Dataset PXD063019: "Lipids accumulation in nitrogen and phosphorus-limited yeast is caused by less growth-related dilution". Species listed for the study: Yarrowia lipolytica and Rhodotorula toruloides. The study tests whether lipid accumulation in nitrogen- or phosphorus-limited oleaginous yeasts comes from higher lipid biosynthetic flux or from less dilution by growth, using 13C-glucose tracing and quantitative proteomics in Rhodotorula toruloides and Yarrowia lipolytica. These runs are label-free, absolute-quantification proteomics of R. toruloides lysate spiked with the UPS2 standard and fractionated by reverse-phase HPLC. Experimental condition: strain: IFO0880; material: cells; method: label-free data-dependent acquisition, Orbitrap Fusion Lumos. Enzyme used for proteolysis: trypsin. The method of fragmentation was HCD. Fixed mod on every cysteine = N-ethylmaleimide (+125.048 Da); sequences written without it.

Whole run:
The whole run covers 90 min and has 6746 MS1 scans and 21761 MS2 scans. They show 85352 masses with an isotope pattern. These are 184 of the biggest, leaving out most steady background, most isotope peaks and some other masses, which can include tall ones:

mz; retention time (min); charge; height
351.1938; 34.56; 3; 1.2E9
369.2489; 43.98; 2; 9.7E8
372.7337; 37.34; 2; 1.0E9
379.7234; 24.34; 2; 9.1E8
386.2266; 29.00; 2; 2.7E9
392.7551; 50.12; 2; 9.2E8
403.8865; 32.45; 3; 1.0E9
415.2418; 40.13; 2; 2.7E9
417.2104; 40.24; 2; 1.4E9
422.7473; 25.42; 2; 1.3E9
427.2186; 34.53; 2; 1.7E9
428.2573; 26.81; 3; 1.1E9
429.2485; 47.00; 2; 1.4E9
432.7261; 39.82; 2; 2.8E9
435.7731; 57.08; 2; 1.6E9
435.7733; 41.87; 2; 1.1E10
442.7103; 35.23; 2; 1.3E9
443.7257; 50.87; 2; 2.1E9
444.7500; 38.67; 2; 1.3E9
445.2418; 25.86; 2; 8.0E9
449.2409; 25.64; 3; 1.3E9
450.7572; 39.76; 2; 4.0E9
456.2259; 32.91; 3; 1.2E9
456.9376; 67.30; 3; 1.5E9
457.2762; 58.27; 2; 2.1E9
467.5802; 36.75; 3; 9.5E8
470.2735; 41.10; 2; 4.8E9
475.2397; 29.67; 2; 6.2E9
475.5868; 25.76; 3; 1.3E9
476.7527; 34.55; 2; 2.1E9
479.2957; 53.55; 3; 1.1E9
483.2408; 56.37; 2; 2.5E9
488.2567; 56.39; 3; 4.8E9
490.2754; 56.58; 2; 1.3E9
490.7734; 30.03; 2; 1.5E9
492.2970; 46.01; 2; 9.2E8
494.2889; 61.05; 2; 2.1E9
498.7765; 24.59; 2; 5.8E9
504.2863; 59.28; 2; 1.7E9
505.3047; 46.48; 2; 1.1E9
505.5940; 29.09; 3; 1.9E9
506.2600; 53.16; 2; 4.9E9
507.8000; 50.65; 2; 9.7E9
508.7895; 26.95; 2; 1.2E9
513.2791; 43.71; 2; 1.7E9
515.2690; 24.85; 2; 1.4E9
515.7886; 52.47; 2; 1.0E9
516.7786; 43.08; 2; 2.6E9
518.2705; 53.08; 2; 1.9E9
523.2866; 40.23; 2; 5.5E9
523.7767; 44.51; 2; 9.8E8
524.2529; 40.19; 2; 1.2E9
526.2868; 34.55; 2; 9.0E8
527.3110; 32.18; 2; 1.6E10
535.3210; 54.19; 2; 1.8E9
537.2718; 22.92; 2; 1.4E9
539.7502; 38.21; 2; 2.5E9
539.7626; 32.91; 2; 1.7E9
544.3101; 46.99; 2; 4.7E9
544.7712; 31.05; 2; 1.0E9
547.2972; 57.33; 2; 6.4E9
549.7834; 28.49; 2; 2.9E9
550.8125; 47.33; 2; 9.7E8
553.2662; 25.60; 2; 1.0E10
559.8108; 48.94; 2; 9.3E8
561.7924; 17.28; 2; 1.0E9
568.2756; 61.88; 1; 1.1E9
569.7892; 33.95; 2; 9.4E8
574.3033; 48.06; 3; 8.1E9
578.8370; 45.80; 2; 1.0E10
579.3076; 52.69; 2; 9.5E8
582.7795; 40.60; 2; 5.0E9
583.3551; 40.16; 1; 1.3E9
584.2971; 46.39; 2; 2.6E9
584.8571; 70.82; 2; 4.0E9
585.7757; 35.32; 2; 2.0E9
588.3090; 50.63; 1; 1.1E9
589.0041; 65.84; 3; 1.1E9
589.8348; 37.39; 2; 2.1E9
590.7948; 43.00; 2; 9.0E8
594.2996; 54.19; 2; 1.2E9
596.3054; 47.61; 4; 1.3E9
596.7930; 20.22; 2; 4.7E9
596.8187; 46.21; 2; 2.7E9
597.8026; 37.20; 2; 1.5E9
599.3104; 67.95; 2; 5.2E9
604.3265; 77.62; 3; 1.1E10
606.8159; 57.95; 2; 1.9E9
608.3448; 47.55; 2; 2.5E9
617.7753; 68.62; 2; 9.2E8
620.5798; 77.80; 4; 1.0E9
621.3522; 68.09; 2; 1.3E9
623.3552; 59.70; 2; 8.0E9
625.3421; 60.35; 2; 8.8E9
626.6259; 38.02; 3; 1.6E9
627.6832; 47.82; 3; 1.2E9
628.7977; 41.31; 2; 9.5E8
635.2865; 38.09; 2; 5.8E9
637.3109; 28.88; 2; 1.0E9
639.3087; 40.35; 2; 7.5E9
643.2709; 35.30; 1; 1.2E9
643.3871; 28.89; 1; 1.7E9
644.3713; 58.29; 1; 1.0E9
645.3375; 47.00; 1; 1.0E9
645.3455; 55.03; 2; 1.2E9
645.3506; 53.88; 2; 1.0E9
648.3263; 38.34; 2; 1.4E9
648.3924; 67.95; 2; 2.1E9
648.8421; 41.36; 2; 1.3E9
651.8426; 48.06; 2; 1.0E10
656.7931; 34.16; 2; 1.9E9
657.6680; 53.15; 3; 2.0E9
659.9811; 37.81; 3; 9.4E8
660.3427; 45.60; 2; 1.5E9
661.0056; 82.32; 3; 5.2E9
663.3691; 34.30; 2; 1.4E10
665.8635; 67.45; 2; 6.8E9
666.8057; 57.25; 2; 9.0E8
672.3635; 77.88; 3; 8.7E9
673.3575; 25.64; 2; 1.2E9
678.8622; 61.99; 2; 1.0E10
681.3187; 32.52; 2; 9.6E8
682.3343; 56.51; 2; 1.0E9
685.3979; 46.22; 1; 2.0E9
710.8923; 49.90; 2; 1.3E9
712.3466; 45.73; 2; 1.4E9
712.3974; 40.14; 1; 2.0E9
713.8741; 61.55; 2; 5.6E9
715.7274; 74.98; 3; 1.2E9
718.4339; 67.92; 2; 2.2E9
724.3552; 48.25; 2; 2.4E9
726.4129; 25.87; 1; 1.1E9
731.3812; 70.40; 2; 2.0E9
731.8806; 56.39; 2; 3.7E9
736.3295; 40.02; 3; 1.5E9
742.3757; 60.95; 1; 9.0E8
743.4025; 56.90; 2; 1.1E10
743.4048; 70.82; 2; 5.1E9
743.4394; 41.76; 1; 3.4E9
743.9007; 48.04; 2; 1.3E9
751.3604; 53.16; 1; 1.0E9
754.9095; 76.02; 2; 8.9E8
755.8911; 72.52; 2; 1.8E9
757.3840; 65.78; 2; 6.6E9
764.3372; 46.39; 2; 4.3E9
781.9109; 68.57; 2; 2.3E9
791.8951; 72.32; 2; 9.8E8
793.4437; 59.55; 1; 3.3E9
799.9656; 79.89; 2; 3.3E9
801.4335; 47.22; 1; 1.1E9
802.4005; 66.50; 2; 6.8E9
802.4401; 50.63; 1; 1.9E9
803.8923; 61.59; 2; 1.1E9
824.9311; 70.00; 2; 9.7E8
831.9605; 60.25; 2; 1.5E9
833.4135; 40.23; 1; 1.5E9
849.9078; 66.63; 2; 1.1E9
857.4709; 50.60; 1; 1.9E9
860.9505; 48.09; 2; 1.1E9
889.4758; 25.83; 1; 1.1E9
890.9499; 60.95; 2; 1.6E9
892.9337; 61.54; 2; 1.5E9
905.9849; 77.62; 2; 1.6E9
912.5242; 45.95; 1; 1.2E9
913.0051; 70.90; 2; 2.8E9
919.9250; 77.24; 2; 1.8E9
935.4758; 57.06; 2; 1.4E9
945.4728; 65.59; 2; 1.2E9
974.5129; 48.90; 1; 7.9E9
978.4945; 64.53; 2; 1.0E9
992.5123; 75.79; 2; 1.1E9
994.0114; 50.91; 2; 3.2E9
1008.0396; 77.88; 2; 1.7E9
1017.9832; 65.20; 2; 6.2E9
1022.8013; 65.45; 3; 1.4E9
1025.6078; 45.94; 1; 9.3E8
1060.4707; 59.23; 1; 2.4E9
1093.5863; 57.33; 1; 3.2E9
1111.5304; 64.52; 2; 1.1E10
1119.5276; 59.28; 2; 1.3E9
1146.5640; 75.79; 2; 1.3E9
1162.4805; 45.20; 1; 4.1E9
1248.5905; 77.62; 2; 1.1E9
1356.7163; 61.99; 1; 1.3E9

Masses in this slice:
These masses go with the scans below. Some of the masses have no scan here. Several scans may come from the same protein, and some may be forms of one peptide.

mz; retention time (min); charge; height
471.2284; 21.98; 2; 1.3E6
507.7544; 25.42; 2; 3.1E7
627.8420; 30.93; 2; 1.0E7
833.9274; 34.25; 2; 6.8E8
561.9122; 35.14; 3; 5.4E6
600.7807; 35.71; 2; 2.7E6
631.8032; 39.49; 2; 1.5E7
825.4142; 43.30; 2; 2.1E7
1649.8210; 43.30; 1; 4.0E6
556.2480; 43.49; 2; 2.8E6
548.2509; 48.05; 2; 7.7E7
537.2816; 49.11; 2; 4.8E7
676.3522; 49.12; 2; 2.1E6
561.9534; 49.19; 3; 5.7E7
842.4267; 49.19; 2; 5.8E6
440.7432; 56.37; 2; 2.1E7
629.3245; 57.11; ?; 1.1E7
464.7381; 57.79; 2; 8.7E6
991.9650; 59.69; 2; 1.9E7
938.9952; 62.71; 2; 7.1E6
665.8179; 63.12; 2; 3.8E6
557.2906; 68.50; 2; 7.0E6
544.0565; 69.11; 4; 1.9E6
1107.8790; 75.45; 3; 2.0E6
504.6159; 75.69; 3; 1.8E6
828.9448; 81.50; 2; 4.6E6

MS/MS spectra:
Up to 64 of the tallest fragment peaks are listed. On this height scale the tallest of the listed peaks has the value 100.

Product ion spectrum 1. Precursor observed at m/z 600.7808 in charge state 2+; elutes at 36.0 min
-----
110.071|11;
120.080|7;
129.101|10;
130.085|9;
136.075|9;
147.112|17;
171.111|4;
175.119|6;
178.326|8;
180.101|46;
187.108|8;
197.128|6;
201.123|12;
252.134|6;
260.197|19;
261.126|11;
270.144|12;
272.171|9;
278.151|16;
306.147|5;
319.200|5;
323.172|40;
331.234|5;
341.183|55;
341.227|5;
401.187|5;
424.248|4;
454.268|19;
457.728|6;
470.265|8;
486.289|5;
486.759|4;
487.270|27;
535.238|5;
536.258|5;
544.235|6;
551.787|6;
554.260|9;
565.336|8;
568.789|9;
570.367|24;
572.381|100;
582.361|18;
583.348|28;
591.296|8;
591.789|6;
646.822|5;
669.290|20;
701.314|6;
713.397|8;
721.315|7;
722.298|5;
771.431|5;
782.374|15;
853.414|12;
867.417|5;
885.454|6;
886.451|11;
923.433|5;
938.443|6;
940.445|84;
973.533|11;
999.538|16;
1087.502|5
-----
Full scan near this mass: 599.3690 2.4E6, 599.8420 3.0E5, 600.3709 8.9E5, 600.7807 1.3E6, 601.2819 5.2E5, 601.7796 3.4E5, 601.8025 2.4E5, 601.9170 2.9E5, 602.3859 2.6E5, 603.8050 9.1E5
Peptide call: LM(ox)SALDESYR
Assignment confidence: very high
Also possible: none in contention
Peak assignments:
m/z 940.45: y8
m/z 669.29: y5
m/z 782.37: y6
m/z 853.41: y7
m/z 261.13: b2
m/z 568.79: parent-CH4SO++
m/z 136.08: Y immonium
m/z 554.26: y4
m/z 197.13: b2-CH4SO
m/z 591.79: parent-H2O++
m/z 175.12: y1
m/z 544.24: y9++
m/z 923.43: y8-NH3
m/z 401.19: b4-H2O
m/z 535.24: y9-H2O++
m/z 536.26: y4-H2O

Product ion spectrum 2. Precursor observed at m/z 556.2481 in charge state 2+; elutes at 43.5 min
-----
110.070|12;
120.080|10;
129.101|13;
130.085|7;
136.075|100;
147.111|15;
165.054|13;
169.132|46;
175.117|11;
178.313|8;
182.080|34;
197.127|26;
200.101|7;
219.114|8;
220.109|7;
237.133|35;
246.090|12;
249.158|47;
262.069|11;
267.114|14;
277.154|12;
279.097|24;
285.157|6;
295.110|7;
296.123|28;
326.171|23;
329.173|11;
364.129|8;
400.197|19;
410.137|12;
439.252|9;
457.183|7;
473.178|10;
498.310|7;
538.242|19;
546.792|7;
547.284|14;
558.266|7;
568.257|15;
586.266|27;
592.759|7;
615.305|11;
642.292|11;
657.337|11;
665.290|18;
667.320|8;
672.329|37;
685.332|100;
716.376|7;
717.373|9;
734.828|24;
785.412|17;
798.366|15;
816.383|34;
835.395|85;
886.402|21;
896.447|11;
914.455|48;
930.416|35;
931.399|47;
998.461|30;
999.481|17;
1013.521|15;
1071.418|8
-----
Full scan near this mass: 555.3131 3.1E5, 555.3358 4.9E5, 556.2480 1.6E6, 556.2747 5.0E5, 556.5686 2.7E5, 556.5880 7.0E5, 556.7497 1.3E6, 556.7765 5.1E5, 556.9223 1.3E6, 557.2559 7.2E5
Peptide call: M(ox)THSLVMNY
Assignment confidence: high
Also possible: MTH(ox)SLVMNY (very low)
The peaks do not settle the modification site.
Peak assignments under the best match:
m/z 136.08: Y immonium
m/z 685.33: b6
m/z 930.42: b8
m/z 816.38: b7
m/z 182.08: y1
m/z 296.12: y2
m/z 586.27: b5
m/z 279.10: y2-NH3
m/z 568.26: b5-H2O
m/z 798.37: b7-H2O
m/z 410.14: y3-NH3
m/z 110.07: H immonium
m/z 657.34: a6
m/z 473.18: b4
m/z 667.32: b6-H2O
m/z 558.27: a5

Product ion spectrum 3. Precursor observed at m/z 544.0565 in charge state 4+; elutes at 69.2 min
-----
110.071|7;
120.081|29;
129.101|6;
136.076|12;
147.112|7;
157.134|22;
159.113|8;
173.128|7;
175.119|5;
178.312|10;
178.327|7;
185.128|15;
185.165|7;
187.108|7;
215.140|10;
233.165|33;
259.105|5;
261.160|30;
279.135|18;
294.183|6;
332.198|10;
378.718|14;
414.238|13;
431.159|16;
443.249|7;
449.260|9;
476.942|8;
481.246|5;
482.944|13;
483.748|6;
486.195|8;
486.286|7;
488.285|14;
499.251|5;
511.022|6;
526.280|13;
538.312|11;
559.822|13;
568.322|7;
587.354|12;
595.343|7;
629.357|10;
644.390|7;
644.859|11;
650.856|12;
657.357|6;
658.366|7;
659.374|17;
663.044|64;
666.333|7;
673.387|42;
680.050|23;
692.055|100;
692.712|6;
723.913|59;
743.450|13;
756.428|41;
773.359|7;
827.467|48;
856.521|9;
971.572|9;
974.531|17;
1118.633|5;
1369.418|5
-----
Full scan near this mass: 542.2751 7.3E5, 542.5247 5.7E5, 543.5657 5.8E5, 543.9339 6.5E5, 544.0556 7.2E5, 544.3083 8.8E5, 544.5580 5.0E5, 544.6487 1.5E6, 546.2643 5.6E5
Peptide call: VSTERIAVQAFDIVQRVNK
Assignment confidence: very high
Also possible: none in contention
Peak assignments:
m/z 692.06: y18+++
m/z 663.04: y17+++
m/z 756.43: b14-H2O++
m/z 261.16: y2
m/z 120.08: F immonium
m/z 157.13: internal IA-CO
m/z 659.37: y11++
m/z 185.13: internal IA
m/z 743.45: y6
m/z 559.82: y9++
m/z 650.86: y11-NH3++
m/z 629.36: y16+++
m/z 856.52: y7
m/z 971.57: y8
m/z 159.11: a2
m/z 595.34: y10++
m/z 187.11: b2
m/z 644.39: y5
m/z 147.11: y1
m/z 486.29: y8++
m/z 1118.63: y9

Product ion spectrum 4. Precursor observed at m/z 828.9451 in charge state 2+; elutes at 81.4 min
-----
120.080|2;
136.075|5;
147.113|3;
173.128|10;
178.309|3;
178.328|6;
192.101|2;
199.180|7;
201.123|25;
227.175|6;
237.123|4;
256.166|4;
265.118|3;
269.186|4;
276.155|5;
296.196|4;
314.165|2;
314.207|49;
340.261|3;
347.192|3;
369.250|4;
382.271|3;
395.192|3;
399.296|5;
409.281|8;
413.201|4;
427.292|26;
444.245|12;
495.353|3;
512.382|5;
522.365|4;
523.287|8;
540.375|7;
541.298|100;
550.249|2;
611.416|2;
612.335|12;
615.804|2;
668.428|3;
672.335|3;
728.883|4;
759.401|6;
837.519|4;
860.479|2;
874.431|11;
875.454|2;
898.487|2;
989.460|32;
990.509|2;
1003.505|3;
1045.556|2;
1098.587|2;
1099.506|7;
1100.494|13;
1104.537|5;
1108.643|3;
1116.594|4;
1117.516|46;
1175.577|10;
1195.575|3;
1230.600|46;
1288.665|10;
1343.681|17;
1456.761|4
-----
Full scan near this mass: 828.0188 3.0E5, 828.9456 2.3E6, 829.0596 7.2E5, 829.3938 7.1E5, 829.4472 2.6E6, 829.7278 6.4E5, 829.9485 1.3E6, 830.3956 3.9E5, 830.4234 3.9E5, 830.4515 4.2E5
Peptide call: SLLLLQDDFAPPAEK
Assignment confidence: very high
Also possible: none in contention
Peak assignments:
m/z 541.30: y5
m/z 314.21: b3
m/z 1230.60: y11
m/z 1117.52: y10
m/z 989.46: y9
m/z 427.29: b4
m/z 201.12: b2
m/z 1343.68: y12
m/z 1100.49: y10-NH3
m/z 612.34: y6
m/z 444.25: y4
m/z 874.43: y8
m/z 173.13: a2
m/z 409.28: b4-H2O
m/z 523.29: y5-H2O
m/z 199.18: internal LL-CO
m/z 540.38: b5
m/z 1099.51: y10-H2O
m/z 227.18: internal LL
m/z 759.40: y7
m/z 399.30: a4
m/z 276.16: y2
m/z 512.38: a5
m/z 296.20: b3-H2O
m/z 728.88: y13++
m/z 1116.59: b10
m/z 1456.76: y13
m/z 522.37: b5-H2O
m/z 340.26: internal LLL
m/z 395.19: internal PPAE
m/z 147.11: y1
m/z 668.43: b6
m/z 347.19: y3
m/z 1098.59: b10-H2O
m/z 615.80: y11++
m/z 1045.56: b9
m/z 120.08: F immonium
m/z 898.49: b8

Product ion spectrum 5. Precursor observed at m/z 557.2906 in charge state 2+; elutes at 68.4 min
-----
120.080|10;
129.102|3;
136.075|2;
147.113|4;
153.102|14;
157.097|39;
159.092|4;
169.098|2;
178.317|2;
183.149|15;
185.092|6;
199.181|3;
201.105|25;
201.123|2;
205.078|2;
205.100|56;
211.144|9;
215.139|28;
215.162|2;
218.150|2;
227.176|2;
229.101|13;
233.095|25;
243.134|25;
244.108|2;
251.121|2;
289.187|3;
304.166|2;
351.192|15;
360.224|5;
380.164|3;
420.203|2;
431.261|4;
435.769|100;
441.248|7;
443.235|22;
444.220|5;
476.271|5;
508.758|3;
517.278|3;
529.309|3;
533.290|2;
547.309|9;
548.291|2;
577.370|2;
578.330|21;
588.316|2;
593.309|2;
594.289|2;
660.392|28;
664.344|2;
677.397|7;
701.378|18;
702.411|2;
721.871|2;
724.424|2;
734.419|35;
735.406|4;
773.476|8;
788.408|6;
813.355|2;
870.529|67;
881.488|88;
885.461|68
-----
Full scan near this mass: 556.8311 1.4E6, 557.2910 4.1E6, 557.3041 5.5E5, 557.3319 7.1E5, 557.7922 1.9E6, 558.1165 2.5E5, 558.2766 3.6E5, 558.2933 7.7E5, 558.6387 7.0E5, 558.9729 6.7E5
Peptide call: TMFGVFAAAAK
Assignment confidence: very high
Also possible: none in contention
Peak assignments:
m/z 881.49: y9
m/z 205.10: a2
m/z 734.42: y8
m/z 233.10: b2
m/z 578.33: y6
m/z 120.08: F immonium
m/z 677.40: y7
m/z 441.25: y9++
m/z 360.22: y4
m/z 147.11: y1
m/z 431.26: y5
m/z 289.19: y3
m/z 129.10: y1-H2O
m/z 380.16: b3
m/z 548.29: parent-H2O++
m/z 218.15: y2
m/z 304.17: internal FGV
m/z 201.12: y2-NH3

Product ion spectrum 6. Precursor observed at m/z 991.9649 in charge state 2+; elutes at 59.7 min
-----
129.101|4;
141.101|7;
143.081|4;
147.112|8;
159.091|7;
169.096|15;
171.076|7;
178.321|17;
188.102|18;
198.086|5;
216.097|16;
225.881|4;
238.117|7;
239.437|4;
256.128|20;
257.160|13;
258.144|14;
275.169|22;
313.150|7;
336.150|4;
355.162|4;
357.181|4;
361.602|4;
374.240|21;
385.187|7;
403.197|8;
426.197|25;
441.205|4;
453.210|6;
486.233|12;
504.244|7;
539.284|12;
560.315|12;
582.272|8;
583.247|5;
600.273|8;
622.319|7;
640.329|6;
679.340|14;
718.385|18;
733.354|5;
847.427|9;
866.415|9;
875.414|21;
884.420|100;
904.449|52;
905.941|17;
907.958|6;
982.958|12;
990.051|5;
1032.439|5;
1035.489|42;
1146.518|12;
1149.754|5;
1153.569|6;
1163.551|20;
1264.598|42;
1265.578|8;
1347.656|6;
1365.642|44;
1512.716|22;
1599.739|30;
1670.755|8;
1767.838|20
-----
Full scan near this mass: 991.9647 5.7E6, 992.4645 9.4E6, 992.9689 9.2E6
Peptide call: NTPASFTTQMGEGTWVQK
Assignment confidence: very high
Also possible: none in contention
Peak assignments:
m/z 884.42: y16++
m/z 904.45: y8
m/z 1365.64: y12
m/z 1264.60: y11
m/z 1035.49: y9
m/z 1599.74: y14
m/z 1512.72: y13
m/z 275.17: y2
m/z 875.41: y16-H2O++
m/z 374.24: y3
m/z 1163.55: y10
m/z 1767.84: y16
m/z 256.13: internal PAS
m/z 188.10: a2
m/z 718.39: y6
m/z 216.10: b2
m/z 169.10: internal PA
m/z 258.14: y2-NH3
m/z 257.16: y2-H2O
m/z 560.32: y4
m/z 1146.52: y10-NH3
m/z 982.96: parent-H2O++
m/z 847.43: y7
m/z 582.27: y10++
m/z 1670.76: y15
m/z 403.20: internal PASF
m/z 147.11: y1
m/z 600.27: b6-H2O
m/z 504.24: internal PASFT
m/z 238.12: internal PAS-H2O
m/z 313.15: b3
m/z 141.10: internal PA-CO
m/z 159.09: W immonium
m/z 453.21: b5-H2O
m/z 1347.66: y12-H2O
m/z 198.09: b2-H2O
m/z 129.10: y1-H2O

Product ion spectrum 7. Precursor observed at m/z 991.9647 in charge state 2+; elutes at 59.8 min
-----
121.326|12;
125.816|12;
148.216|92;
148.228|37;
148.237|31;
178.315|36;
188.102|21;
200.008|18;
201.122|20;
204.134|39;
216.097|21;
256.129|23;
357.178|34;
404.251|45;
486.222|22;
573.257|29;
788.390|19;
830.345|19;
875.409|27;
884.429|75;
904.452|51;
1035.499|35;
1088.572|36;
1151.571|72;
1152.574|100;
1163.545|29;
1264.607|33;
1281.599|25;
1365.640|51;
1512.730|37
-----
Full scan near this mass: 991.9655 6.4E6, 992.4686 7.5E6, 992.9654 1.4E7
The same precursor as scan 6 and at about the same time. The peaks in common include scan 6's b2, y8, y9, y10, y11, y12, y13 and y16++.
Peptide call: NTPASFTTQMGEGTWVQK
Assignment confidence: high
Also possible: none in contention
Peak assignments:
m/z 884.43: y16++
m/z 1365.64: y12
m/z 904.45: y8
m/z 1512.73: y13
m/z 1035.50: y9
m/z 357.18: internal TPAS
m/z 1264.61: y11
m/z 1163.55: y10
m/z 875.41: y16-H2O++
m/z 256.13: internal PAS
m/z 216.10: b2
m/z 188.10: a2

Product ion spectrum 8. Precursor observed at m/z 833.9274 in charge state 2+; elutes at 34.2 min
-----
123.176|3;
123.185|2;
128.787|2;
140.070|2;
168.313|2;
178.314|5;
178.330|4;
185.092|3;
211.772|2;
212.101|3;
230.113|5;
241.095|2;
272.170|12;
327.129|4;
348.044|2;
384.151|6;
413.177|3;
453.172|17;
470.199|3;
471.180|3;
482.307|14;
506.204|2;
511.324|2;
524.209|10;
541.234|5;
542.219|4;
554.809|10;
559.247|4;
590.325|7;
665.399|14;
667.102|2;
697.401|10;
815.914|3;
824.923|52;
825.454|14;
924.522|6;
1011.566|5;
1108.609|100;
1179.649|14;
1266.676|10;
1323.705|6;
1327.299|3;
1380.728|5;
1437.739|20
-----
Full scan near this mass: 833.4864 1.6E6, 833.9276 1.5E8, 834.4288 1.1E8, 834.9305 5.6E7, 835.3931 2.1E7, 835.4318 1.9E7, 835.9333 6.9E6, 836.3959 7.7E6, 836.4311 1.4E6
Peptide call: QTGGGSAPSVQSQPIPR
Assignment confidence: very high
Also possible: none in contention
Peak assignments:
m/z 1108.61: y10
m/z 824.92: parent-H2O++
m/z 1437.74: y15
m/z 825.45: y7
m/z 482.31: y4
m/z 1179.65: y11
m/z 272.17: y2
m/z 554.81: y10++
m/z 697.40: y6
m/z 1266.68: y12
m/z 590.33: y11++
m/z 384.15: b5-NH3
m/z 924.52: y8
m/z 1323.71: y13
m/z 541.23: b7-H2O
m/z 1380.73: y14
m/z 1011.57: y9
m/z 230.11: b2
m/z 327.13: b4-NH3
m/z 559.25: b7
m/z 542.22: b7-NH3
m/z 470.20: b6-H2O
m/z 185.09: internal PS
m/z 212.10: b2-H2O
m/z 471.18: b6-NH3

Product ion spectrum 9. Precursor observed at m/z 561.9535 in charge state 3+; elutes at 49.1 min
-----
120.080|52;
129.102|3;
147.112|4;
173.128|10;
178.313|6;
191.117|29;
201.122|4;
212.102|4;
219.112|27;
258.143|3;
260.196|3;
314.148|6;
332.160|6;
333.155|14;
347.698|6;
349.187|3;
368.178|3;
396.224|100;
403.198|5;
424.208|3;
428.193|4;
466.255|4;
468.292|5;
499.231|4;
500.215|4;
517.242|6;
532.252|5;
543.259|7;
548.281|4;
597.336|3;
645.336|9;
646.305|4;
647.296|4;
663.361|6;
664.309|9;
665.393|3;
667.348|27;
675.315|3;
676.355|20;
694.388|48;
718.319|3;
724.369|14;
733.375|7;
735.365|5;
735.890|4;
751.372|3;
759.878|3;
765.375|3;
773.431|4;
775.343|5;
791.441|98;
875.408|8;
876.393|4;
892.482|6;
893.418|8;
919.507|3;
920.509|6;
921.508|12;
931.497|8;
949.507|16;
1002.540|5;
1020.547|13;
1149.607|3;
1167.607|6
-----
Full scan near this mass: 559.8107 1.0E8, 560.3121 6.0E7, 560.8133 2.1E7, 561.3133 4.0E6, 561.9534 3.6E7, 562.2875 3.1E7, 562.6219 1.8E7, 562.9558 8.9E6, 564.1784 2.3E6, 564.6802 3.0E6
Peptide call: FANPSFAGTPPEAHLK
Assignment confidence: very high
Also possible: none in contention
Peak assignments:
m/z 396.22: y7++
m/z 791.44: y7
m/z 120.08: F immonium
m/z 694.39: y6
m/z 191.12: a2
m/z 219.11: b2
m/z 667.35: y13-H2O++
m/z 676.36: y13++
m/z 949.51: y9
m/z 724.37: y14-H2O++
m/z 333.16: b3
m/z 1020.55: y10
m/z 664.31: b6
m/z 645.34: internal PPEAHL
m/z 931.50: y9-H2O
m/z 893.42: b9
m/z 875.41: b9-H2O
m/z 733.38: y14++
m/z 517.24: b5
m/z 314.15: internal PSF-H2O
m/z 332.16: internal PSF
m/z 347.70: y6++
m/z 892.48: y8
m/z 1167.61: y11
m/z 468.29: y4
m/z 532.25: internal PPEAH
m/z 775.34: b8-NH3
m/z 403.20: internal PSFA
m/z 1002.54: y10-H2O
m/z 499.23: b5-H2O
m/z 646.31: b6-H2O
m/z 147.11: y1
m/z 212.10: internal NP
m/z 548.28: internal PEAHL
m/z 876.39: b9-NH3
m/z 466.26: y9-H2O++
m/z 500.22: b5-NH3
m/z 773.43: y7-H2O
m/z 260.20: y2
m/z 1149.61: y11-H2O
m/z 129.10: y1-H2O
m/z 597.34: y5
m/z 718.32: b7-NH3

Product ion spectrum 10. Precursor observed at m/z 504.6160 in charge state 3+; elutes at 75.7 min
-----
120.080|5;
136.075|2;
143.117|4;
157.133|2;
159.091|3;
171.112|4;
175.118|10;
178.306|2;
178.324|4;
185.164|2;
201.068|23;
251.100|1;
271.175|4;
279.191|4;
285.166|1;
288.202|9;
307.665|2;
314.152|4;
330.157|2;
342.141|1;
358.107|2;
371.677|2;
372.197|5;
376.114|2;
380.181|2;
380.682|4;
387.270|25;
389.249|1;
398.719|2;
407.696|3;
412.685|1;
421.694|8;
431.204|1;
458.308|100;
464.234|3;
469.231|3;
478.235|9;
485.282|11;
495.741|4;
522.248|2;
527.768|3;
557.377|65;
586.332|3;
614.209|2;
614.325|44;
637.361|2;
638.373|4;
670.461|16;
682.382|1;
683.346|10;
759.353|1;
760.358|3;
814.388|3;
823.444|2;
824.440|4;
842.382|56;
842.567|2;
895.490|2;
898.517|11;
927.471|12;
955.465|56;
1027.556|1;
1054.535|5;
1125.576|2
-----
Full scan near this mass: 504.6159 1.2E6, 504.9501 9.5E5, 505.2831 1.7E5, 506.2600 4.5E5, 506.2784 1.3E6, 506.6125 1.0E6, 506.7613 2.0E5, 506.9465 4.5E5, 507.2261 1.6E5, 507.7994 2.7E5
Peptide call: RQSLECLVAVLR
Assignment confidence: very high
Also possible: none in contention
Peak assignments:
m/z 458.31: y4
m/z 557.38: y5
m/z 842.38: b6
m/z 955.47: b7
m/z 614.33: b5
m/z 387.27: y3
m/z 670.46: y6
m/z 927.47: a7
m/z 898.52: y7
m/z 485.28: b4
m/z 175.12: y1
m/z 478.24: b7++
m/z 288.20: y2
m/z 421.69: b6++
m/z 372.20: b3
m/z 1054.54: b8
m/z 271.18: y2-NH3
m/z 279.19: y5++
m/z 171.11: internal VA
m/z 143.12: internal VA-CO
m/z 586.33: a5
m/z 469.23: b7-H2O++
m/z 527.77: b8++
m/z 814.39: a6
m/z 1125.58: b9
m/z 358.11: internal EC
m/z 307.67: b5++
m/z 285.17: b2
m/z 1027.56: y8
m/z 412.69: b6-H2O++

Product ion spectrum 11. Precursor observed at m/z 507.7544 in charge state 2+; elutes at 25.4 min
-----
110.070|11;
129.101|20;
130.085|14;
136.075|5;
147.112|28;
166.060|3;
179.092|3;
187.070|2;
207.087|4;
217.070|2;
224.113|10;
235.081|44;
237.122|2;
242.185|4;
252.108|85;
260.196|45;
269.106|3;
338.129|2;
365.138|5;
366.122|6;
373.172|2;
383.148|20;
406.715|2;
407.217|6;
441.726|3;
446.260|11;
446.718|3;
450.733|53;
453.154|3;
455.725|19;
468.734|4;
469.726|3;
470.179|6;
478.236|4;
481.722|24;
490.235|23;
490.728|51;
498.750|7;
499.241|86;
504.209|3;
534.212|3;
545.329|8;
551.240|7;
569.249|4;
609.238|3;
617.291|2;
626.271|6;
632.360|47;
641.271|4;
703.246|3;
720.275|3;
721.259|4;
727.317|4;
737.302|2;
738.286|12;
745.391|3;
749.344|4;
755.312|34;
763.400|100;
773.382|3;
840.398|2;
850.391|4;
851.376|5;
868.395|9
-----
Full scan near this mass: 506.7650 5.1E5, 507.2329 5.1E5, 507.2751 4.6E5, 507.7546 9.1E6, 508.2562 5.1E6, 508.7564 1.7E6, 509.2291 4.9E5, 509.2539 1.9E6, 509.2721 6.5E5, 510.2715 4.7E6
Peptide call: NHMSVGELK
Assignment confidence: very high
Also possible: none in contention
Peak assignments:
m/z 763.40: y7
m/z 499.24: parent-NH3++
m/z 252.11: b2
m/z 450.73: y8++
m/z 632.36: y6
m/z 260.20: y2
m/z 235.08: b2-NH3
m/z 755.31: b7
m/z 147.11: y1
m/z 129.10: y1-H2O
m/z 383.15: b3
m/z 130.09: y1-NH3
m/z 738.29: b7-NH3
m/z 446.26: y4
m/z 110.07: H immonium
m/z 224.11: a2
m/z 868.40: b8
m/z 545.33: y5
m/z 498.75: parent-H2O++
m/z 551.24: b5-H2O
m/z 366.12: b3-NH3
m/z 470.18: b4
m/z 626.27: b6
m/z 365.14: b3-H2O
m/z 851.38: b8-NH3
m/z 242.19: y2-H2O
m/z 727.32: a7
m/z 850.39: b8-H2O
m/z 569.25: b5
m/z 269.11: internal HM
m/z 453.15: b4-NH3
m/z 745.39: y7-H2O
m/z 441.73: y8-H2O++
m/z 609.24: b6-NH3
m/z 373.17: internal SVGE
m/z 187.07: internal GE
m/z 737.30: b7-H2O
m/z 840.40: a8

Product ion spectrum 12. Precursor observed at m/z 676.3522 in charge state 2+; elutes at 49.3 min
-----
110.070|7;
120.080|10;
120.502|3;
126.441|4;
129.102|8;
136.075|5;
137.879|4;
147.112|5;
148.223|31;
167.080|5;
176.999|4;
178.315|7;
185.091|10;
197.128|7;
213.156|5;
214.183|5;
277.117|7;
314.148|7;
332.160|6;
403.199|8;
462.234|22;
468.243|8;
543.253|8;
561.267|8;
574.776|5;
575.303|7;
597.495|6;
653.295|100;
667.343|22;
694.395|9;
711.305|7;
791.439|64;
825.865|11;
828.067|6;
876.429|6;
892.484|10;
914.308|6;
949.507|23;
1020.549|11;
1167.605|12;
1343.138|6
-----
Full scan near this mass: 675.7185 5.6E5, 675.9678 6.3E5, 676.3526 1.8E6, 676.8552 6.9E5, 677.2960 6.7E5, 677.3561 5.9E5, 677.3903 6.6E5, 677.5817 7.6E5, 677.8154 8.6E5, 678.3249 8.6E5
Against scan 9, the neutral mass is about 332.15 Da lighter. Shared peaks include scan 9's y1, y6, y7, y8, y9, y10 and y11. Moved by the same mass: scan 9's b5 to 185.09 (b2 here), b6 to 332.16 (b3 here), b9 to 561.27 (b6 here).
Peptide call: PSFAGTPPEAHLK
Assignment confidence: very high
Also possible: none in contention
Peak assignments:
m/z 791.44: y7
m/z 949.51: y9
m/z 667.34: parent-H2O++
m/z 1167.61: y11
m/z 1020.55: y10
m/z 892.48: y8
m/z 120.08: F immonium
m/z 185.09: b2
m/z 694.40: y6
m/z 561.27: b6
m/z 543.25: b6-H2O
m/z 403.20: b4
m/z 129.10: y1-H2O
m/z 110.07: H immonium
m/z 314.15: b3-H2O
m/z 575.30: y11-H2O++
m/z 332.16: b3
m/z 147.11: y1
m/z 167.08: b2-H2O

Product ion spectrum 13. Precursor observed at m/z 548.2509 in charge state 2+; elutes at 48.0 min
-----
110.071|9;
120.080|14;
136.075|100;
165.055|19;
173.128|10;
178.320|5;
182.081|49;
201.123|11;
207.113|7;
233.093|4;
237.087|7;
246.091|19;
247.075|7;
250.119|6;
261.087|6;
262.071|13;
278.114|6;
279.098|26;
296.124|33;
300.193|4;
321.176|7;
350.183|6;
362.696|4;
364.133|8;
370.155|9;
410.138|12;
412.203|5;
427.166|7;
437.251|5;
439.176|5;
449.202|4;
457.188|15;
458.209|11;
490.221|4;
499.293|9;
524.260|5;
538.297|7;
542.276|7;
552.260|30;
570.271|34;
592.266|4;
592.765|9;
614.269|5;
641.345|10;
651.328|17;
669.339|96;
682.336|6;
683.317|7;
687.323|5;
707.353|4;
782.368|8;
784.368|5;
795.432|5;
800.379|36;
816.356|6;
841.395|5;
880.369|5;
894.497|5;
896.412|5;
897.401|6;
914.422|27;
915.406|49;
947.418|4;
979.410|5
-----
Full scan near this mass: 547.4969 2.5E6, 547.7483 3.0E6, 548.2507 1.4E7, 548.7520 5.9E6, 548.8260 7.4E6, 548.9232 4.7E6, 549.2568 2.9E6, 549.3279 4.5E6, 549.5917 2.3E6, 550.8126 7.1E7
Against scan 2, this peptide measures about 15.99 Da lighter. The peaks in common include that scan's y1 and y2. Moved by the same mass: scan 2's b4 to 457.19, b5 to 570.27, b6 to 669.34, b7 to 800.38, b8 to 914.42.
Peptide call: MTHSLVMNY
Assignment confidence: very high
Also possible: none in contention
Peak assignments:
m/z 136.08: Y immonium
m/z 669.34: b6
m/z 182.08: y1
m/z 800.38: b7
m/z 570.27: b5
m/z 296.12: y2
m/z 552.26: b5-H2O
m/z 914.42: b8
m/z 279.10: y2-NH3
m/z 246.09: internal MN
m/z 651.33: b6-H2O
m/z 457.19: b4
m/z 410.14: y3-NH3
m/z 201.12: internal SL
m/z 173.13: internal SL-CO
m/z 641.35: a6
m/z 110.07: H immonium
m/z 370.16: b3
m/z 782.37: b7-H2O
m/z 427.17: y3
m/z 542.28: a5
m/z 278.11: y2-H2O
m/z 897.40: b8-NH3
m/z 439.18: b4-H2O
m/z 896.41: b8-H2O
m/z 437.25: internal HSLV
m/z 300.19: internal SLV
m/z 233.09: b2
m/z 449.20: b8-NH3++

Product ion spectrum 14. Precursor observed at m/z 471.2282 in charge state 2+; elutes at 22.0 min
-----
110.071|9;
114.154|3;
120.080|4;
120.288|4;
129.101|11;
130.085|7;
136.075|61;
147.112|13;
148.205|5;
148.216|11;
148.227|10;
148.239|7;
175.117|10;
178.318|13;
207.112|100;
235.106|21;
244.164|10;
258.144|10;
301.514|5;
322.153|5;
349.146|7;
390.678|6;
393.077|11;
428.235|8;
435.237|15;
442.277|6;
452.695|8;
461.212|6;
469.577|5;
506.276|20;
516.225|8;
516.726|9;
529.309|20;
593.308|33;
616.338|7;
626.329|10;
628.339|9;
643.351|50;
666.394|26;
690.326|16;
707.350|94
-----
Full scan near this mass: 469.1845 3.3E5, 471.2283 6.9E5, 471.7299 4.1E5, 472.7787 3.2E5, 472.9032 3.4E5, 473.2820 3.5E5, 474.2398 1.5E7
Peptide call: AYNSALM(ox)R
Assignment confidence: very high
Also possible: none in contention
Peak assignments:
m/z 207.11: a2
m/z 707.35: y6
m/z 136.08: Y immonium
m/z 643.35: y6-CH4SO
m/z 593.31: y5
m/z 235.11: b2
m/z 506.28: y4
m/z 529.31: y5-CH4SO
m/z 690.33: y6-NH3
m/z 435.24: y3
m/z 175.12: y1
m/z 349.15: b3
m/z 442.28: y4-CH4SO
m/z 322.15: y2

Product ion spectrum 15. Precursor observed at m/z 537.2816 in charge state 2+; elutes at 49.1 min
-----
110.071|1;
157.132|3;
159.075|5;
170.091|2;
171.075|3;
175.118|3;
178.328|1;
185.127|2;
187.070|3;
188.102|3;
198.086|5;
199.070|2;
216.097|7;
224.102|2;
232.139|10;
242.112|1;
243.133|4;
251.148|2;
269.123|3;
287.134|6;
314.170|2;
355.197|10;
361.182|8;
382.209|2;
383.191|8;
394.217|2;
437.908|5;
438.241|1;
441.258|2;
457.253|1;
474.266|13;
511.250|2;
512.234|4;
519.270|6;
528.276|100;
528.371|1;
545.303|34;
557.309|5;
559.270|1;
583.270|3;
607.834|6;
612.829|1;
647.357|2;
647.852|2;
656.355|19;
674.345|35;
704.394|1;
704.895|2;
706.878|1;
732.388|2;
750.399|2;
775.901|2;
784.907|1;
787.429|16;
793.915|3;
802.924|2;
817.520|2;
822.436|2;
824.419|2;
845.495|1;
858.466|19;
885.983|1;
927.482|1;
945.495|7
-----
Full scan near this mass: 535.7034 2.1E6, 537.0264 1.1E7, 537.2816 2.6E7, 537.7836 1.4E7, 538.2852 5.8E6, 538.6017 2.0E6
Peptide call: QSALEALEGR
Assignment confidence: very high
Also possible: none in contention
Peak assignments:
m/z 528.28: parent-H2O++
m/z 674.35: y6
m/z 545.30: y5
m/z 858.47: y8
m/z 787.43: y7
m/z 474.27: y4
m/z 232.14: y2
m/z 361.18: y3
m/z 383.19: b4-NH3
m/z 216.10: b2
m/z 945.50: y9
m/z 287.13: b3
m/z 159.08: internal SA
m/z 198.09: b2-H2O
m/z 512.23: b5-NH3
m/z 243.13: internal LE
m/z 583.27: b6-NH3
m/z 269.12: b3-H2O
m/z 187.07: internal EG
m/z 188.10: a2
m/z 175.12: y1
m/z 157.13: internal AL-CO
m/z 314.17: internal ALE
m/z 382.21: b4-H2O
m/z 824.42: b8-H2O
m/z 511.25: b5-H2O
m/z 394.22: y7++
m/z 185.13: internal AL
m/z 199.07: b2-NH3
m/z 927.48: y9-H2O

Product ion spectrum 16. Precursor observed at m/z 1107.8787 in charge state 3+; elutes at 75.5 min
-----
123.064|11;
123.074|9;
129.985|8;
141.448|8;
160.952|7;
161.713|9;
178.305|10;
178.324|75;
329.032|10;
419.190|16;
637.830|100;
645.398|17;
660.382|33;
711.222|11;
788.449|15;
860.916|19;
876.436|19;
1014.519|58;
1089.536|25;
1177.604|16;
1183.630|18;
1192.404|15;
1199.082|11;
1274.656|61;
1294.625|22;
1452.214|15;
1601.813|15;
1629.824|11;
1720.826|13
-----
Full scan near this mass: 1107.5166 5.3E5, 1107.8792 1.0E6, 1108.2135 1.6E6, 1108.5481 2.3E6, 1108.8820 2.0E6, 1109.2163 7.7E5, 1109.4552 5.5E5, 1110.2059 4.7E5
Peptide call: SPAYPPPPMTGPTPPLPYDAPPEYGAPPPPPR
Assignment confidence: low
Also possible: none in contention
Peak assignments:
m/z 637.83: y12++
m/z 1274.66: y12
m/z 1014.52: y19++
m/z 660.38: y6
m/z 1294.63: b13
m/z 860.92: y16++
m/z 419.19: b4
m/z 1177.60: y11
m/z 788.45: y8
m/z 1452.21: y28++
m/z 1601.81: b16
m/z 1720.83: y16

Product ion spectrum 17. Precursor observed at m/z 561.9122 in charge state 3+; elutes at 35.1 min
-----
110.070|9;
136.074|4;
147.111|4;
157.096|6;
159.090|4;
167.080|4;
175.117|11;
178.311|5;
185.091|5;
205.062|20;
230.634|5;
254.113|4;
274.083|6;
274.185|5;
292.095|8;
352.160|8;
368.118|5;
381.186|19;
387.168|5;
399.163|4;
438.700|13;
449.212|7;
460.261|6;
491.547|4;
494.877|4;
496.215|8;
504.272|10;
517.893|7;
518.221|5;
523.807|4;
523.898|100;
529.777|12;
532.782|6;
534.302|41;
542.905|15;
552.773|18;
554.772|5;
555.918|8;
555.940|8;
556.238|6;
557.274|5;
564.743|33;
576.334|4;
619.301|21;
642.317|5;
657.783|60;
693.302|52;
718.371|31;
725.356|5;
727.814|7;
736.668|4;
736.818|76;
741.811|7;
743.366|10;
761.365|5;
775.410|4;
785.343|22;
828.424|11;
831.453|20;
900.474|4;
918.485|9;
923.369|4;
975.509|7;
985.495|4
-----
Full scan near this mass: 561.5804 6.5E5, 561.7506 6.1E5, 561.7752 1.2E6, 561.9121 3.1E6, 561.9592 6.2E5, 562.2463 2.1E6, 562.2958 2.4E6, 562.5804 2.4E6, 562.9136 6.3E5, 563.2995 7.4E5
Peptide call: GGPSAWHDDWDRER
Assignment confidence: very high
Also possible: none in contention
Peak assignments:
m/z 523.90: y12+++
m/z 736.82: y11++
m/z 657.78: y9++
m/z 693.30: b7
m/z 564.74: y8++
m/z 785.34: y12++
m/z 381.19: y5++
m/z 542.91: y13+++
m/z 438.70: y6++
m/z 175.12: y1
m/z 110.07: H immonium
m/z 496.22: y7++
m/z 352.16: b5-H2O
m/z 727.81: y11-H2O++
m/z 556.24: parent-NH3+++
m/z 157.10: internal PS-CO
m/z 460.26: y3
m/z 557.27: y4-H2O
m/z 230.63: y3++
m/z 368.12: internal HDD
m/z 185.09: internal PS
m/z 761.37: y5
m/z 167.08: internal PS-H2O
m/z 491.55: y11+++
m/z 159.09: W immonium
m/z 923.37: b9

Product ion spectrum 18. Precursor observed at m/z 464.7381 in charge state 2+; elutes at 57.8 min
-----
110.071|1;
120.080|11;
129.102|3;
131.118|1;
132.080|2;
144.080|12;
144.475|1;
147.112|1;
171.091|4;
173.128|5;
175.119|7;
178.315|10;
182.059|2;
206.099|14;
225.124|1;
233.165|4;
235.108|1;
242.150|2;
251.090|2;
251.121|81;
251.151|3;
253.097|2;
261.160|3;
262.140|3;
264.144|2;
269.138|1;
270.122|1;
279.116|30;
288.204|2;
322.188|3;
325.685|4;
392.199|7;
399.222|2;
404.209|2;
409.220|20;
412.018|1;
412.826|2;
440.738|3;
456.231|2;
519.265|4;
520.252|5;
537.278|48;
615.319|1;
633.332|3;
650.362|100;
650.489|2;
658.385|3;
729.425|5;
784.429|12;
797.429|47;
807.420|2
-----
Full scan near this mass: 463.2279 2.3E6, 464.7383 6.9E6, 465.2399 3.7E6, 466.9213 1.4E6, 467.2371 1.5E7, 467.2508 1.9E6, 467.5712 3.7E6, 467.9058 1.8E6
Peptide call: MFLQSFR
Assignment confidence: very high
Also possible: none in contention
Peak assignments:
m/z 650.36: y5
m/z 251.12: a2
m/z 537.28: y4
m/z 797.43: y6
m/z 279.12: b2
m/z 409.22: y3
m/z 120.08: F immonium
m/z 392.20: b3
m/z 175.12: y1
m/z 520.25: b4
m/z 325.69: y5++
m/z 233.17: internal FL-CO
m/z 519.27: y4-H2O
m/z 261.16: internal FL
m/z 633.33: y5-NH3
m/z 322.19: y2
m/z 242.15: internal LQ
m/z 399.22: y6++
m/z 456.23: parent-NH3++
m/z 235.11: internal SF
m/z 269.14: y4++

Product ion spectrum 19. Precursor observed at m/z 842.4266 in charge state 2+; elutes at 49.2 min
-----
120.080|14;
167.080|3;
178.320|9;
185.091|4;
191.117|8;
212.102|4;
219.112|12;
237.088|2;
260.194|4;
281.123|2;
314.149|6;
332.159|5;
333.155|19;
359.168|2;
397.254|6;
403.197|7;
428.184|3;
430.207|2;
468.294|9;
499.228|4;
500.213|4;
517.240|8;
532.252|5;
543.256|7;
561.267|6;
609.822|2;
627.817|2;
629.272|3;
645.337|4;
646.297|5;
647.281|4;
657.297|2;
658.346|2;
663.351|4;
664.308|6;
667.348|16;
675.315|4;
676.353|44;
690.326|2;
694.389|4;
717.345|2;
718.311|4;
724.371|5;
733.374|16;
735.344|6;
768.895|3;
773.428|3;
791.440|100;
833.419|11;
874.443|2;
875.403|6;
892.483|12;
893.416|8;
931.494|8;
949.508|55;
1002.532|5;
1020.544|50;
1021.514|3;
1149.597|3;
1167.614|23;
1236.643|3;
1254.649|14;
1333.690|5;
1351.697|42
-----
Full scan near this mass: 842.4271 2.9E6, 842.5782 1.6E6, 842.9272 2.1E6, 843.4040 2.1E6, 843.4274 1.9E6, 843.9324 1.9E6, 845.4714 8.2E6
Same neutral mass as scan 9, in a different charge state and at about the same time. The peaks in common include scan 9's y6, y7, y8, y9, y10, y11, y13++ and y14++.
Peptide call: FANPSFAGTPPEAHLK
Assignment confidence: very high
Also possible: none in contention
Peak assignments:
m/z 791.44: y7
m/z 949.51: y9
m/z 1020.54: y10
m/z 676.35: y13++
m/z 1351.70: y13
m/z 1167.61: y11
m/z 333.16: b3
m/z 667.35: y13-H2O++
m/z 733.37: y14++
m/z 120.08: F immonium
m/z 1254.65: y12
m/z 892.48: y8
m/z 219.11: b2
m/z 833.42: parent-H2O++
m/z 468.29: y4
m/z 517.24: b5
m/z 931.49: y9-H2O
m/z 191.12: a2
m/z 893.42: b9
m/z 403.20: internal PSFA
m/z 314.15: internal PSF-H2O
m/z 875.40: b9-H2O
m/z 397.25: y3
m/z 664.31: b6
m/z 561.27: internal PSFAGT
m/z 735.34: b7
m/z 532.25: internal PPEAH
m/z 332.16: internal PSF
m/z 1333.69: y13-H2O
m/z 1002.53: y10-H2O
m/z 724.37: y14-H2O++
m/z 646.30: b6-H2O
m/z 694.39: y6
m/z 212.10: internal NP
m/z 500.21: b5-NH3
m/z 185.09: internal PS
m/z 499.23: b5-H2O
m/z 647.28: b6-NH3
m/z 718.31: b7-NH3
m/z 645.34: internal PPEAHL
m/z 260.19: y2
m/z 167.08: internal PS-H2O
m/z 1236.64: y12-H2O
m/z 773.43: y7-H2O
m/z 1149.60: y11-H2O
m/z 768.90: y15++
m/z 430.21: b4

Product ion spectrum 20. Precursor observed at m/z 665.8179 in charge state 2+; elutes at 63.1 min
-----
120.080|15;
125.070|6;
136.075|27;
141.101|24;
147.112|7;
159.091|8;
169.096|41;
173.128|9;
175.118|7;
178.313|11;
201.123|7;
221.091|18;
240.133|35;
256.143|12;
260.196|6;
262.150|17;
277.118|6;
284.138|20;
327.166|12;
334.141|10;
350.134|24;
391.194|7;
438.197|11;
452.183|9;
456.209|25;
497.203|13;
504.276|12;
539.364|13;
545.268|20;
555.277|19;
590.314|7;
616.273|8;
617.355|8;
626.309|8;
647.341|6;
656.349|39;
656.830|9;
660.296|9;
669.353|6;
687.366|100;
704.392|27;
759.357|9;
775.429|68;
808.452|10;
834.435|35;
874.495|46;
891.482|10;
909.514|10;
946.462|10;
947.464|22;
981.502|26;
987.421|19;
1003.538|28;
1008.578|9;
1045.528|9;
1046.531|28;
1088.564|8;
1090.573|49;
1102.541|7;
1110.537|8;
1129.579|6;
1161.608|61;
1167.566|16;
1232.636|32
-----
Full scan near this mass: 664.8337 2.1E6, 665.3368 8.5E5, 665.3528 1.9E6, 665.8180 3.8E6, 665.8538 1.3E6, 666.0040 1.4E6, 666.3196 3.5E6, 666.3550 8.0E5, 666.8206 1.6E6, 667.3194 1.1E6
Peptide call: YGEFFPGTGDLK
Assignment confidence: very high
Also possible: none in contention
Peak assignments:
m/z 687.37: y7
m/z 834.44: y8
m/z 136.08: Y immonium
m/z 981.50: y9
m/z 350.13: b3
m/z 221.09: b2
m/z 1167.57: y11
m/z 120.08: F immonium
m/z 497.20: b4
m/z 334.14: internal GEF
m/z 1110.54: y10
m/z 147.11: y1
m/z 590.31: y6
m/z 669.35: y7-H2O
m/z 260.20: y2

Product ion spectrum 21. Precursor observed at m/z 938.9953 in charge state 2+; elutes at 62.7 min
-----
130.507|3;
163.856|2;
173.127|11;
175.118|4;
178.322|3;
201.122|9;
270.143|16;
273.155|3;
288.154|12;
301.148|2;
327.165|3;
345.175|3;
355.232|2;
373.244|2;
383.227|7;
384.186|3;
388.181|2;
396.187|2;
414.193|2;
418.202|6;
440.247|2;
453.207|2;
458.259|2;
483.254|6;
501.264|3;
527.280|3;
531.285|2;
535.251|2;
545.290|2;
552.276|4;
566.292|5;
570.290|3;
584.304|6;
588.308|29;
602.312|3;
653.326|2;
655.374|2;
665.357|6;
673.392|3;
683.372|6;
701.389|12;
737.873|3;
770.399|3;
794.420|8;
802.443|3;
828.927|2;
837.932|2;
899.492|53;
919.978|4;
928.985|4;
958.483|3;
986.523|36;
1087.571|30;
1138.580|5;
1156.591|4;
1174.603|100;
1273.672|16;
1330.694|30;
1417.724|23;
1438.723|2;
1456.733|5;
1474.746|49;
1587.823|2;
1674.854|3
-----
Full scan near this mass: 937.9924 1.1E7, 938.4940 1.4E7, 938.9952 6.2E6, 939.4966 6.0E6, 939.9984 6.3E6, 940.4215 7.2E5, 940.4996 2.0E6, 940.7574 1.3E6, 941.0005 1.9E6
Peptide call: SLSIGSGVSTSPTIGLNER selected as M+2
Assignment confidence: very high
Also possible: none in contention
Peak assignments:
m/z 1174.60: b13
m/z 899.49: y8
m/z 1474.75: y15
m/z 986.52: y9
m/z 1330.69: y13
m/z 1087.57: y10
m/z 588.31: y5
m/z 1417.72: y14
m/z 270.14: b3-H2O
m/z 1273.67: y12
m/z 288.15: b3
m/z 701.39: b8
m/z 173.13: a2
m/z 201.12: b2
m/z 794.42: y16++
m/z 383.23: b4-H2O
m/z 418.20: y3
m/z 584.30: b7-H2O
m/z 683.37: b8-H2O
m/z 1456.73: y15-H2O
m/z 928.99: parent-H2O++
m/z 175.12: y1
m/z 1156.59: b13-H2O
m/z 737.87: y15++
m/z 570.29: y5-H2O
m/z 1674.85: y17
m/z 958.48: b11-H2O
m/z 527.28: b6-H2O
m/z 802.44: y7
m/z 345.18: internal SIGS
m/z 602.31: b7
m/z 770.40: b9-H2O
m/z 440.25: b5-H2O
m/z 1587.82: y16
m/z 531.29: y4
m/z 301.15: internal GSGV
m/z 458.26: b5
m/z 837.93: y17++
m/z 545.29: b6
m/z 828.93: y17-H2O++

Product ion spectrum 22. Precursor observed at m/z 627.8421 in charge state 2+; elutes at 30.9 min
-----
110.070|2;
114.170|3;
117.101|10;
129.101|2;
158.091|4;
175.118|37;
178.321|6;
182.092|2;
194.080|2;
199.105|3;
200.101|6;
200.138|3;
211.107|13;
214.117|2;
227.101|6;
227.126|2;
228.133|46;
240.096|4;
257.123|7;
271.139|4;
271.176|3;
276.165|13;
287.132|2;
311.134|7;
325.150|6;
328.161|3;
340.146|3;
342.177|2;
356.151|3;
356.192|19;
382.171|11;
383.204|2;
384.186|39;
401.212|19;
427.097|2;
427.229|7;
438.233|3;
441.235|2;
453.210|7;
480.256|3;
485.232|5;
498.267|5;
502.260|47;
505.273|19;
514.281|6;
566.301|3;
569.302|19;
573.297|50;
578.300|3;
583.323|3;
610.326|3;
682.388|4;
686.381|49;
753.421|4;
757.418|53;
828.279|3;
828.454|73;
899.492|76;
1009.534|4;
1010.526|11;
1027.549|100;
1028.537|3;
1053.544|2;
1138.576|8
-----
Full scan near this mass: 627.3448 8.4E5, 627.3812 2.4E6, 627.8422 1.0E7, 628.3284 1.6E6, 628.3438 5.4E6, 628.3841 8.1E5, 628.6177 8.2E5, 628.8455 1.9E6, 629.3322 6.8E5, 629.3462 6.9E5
Peptide call: VQQAAALAPETR
Assignment confidence: very high
Also possible: none in contention
Peak assignments:
m/z 1027.55: y10
m/z 899.49: y9
m/z 828.45: y8
m/z 757.42: y7
m/z 573.30: y5
m/z 686.38: y6
m/z 502.26: y4
m/z 228.13: b2
m/z 175.12: y1
m/z 505.27: y10-H2O++
m/z 356.19: b3
m/z 569.30: b6
m/z 211.11: b2-NH3
m/z 276.17: y2
m/z 1010.53: y10-NH3
m/z 1138.58: y11-NH3
m/z 427.23: b4
m/z 257.12: internal QQ
m/z 227.10: internal PE
m/z 200.10: internal QA
m/z 514.28: y10++
m/z 485.23: y4-NH3
m/z 498.27: b5
m/z 1009.53: y10-H2O
m/z 682.39: b7
m/z 158.09: y1-NH3
m/z 271.14: internal QAA
m/z 753.42: b8
m/z 480.26: b5-H2O
m/z 328.16: internal QQA
m/z 200.14: a2
m/z 199.11: internal PE-CO
m/z 342.18: internal QAAA
m/z 214.12: internal AAA

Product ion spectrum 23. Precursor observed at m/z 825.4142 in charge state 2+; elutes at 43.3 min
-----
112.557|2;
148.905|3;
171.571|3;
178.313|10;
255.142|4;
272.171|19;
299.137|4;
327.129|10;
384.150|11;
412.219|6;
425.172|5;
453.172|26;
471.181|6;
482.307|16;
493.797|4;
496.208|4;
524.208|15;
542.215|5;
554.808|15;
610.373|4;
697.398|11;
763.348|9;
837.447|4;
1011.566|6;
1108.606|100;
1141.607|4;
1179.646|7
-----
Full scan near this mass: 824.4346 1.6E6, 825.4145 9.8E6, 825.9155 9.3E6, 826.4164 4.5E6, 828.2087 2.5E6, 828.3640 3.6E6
Against scan 8, this peptide measures about 17.03 Da lighter. The peaks in common include scan 8's y2, y4, y6, y10, y10++ and y11. Shifted by that mass: that scan's b7 to 542.22.
Peptide call: (pyro)-QTGGGSAPSVQSQPIPR
Assignment confidence: very high
Also possible: none in contention
Peak assignments:
m/z 1108.61: y10
m/z 453.17: b6-H2O
m/z 272.17: y2
m/z 482.31: y4
m/z 524.21: b7-H2O
m/z 554.81: y10++
m/z 384.15: b5
m/z 697.40: y6
m/z 327.13: b4
m/z 1179.65: y11
m/z 412.22: internal PSVQ
m/z 471.18: b6
m/z 542.22: b7
m/z 299.14: a4
m/z 255.14: y2-NH3

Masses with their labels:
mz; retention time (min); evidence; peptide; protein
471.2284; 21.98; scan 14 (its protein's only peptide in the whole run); AYNSALM(ox)R; RHTO0S10e00276g1_1 (A0A061BCU2) (rests on one peptide)
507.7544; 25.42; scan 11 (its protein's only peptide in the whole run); NHMSVGELK; Proteophosphoglycan 5 (A0A0K3CN85) (rests on one peptide)
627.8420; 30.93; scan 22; VQQAAALAPETR; alpha-1,2-Mannosidase (A0A2T0A3K6)
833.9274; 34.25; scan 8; QTGGGSAPSVQSQPIPR; histone deacetylase (A0A2T0AAC2)
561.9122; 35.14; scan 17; GGPSAWHDDWDRER; Uncharacterized protein (A0A2T0ADS7)
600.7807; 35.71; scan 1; LM(ox)SALDESYR; Sec7 guanine nucleotide exchange factor (A0A2T0A0G0)
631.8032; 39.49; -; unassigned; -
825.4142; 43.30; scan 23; (pyro)-QTGGGSAPSVQSQPIPR; histone deacetylase (A0A2T0AAC2)
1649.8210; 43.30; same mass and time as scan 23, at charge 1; (pyro)-QTGGGSAPSVQSQPIPR; histone deacetylase (A0A2T0AAC2)
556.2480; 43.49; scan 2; M(ox)THSLVMNY (site uncertain); histone deacetylase (A0A2T0AAC2)
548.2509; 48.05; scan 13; MTHSLVMNY; histone deacetylase (A0A2T0AAC2)
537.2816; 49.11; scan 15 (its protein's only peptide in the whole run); QSALEALEGR; Proteophosphoglycan ppg4 (A0A2T0AGF6) (rests on one peptide)
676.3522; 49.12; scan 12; PSFAGTPPEAHLK; Sec7 guanine nucleotide exchange factor (A0A2T0A0G0)
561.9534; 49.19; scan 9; FANPSFAGTPPEAHLK; Sec7 guanine nucleotide exchange factor (A0A2T0A0G0)
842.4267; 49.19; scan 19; FANPSFAGTPPEAHLK; Sec7 guanine nucleotide exchange factor (A0A2T0A0G0)
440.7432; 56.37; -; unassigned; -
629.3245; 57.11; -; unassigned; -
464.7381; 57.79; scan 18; MFLQSFR; Sec7 guanine nucleotide exchange factor (A0A2T0A0G0)
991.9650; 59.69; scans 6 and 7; NTPASFTTQMGEGTWVQK; alpha-1,2-Mannosidase (A0A2T0A3K6)
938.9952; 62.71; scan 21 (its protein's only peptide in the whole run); SLSIGSGVSTSPTIGLNER selected as M+2; Proteophosphoglycan ppg4 (A0A2T0AGF6) (rests on one peptide)
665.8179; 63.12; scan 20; YGEFFPGTGDLK; histone deacetylase (A0A2T0AAC2)
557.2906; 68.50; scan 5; TMFGVFAAAAK; Sec7 guanine nucleotide exchange factor (A0A2T0A0G0)
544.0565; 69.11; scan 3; VSTERIAVQAFDIVQRVNK; Sec7 guanine nucleotide exchange factor (A0A2T0A0G0)
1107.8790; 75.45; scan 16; SPAYPPPPMTGPTPPLPYDAPPEYGAPPPPPR (uncertain); Uncharacterized protein (A0A2T0ADS7), if the peptide is right
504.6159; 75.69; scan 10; RQSLECLVAVLR; Sec7 guanine nucleotide exchange factor (A0A2T0A0G0)
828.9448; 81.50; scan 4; SLLLLQDDFAPPAEK; P-loop containing nucleoside triphosphate hydrolase protein (A0A2T0A866)

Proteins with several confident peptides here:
- Scans 1, 3, 5, 9, 10, 12, 18 and 19: 7 peptides of Sec7 guanine nucleotide exchange factor (AAT19DRAFT_10321, A0A2T0A0G0). These scans cover residues 867-894, 1071-1077, 1561-1590 and 1927-1936 of its 2092 residues.
- Scans 2, 8, 13, 20 and 23: 3 peptides of histone deacetylase (AAT19DRAFT_13938, A0A2T0AAC2). These scans cover residues 42-50, 218-229 and 389-405 of its 601 residues.
- Scans 6, 7 and 22: 2 peptides of alpha-1,2-Mannosidase (AAT19DRAFT_16499, A0A2T0A3K6). These scans cover residues 904-921 and 925-936 of its 1001 residues.
- Scans 15 and 21: 2 peptides of Proteophosphoglycan ppg4 (AAT19DRAFT_12505, A0A2T0AGF6). These scans cover residues 334-343 and 624-642 of its 1431 residues.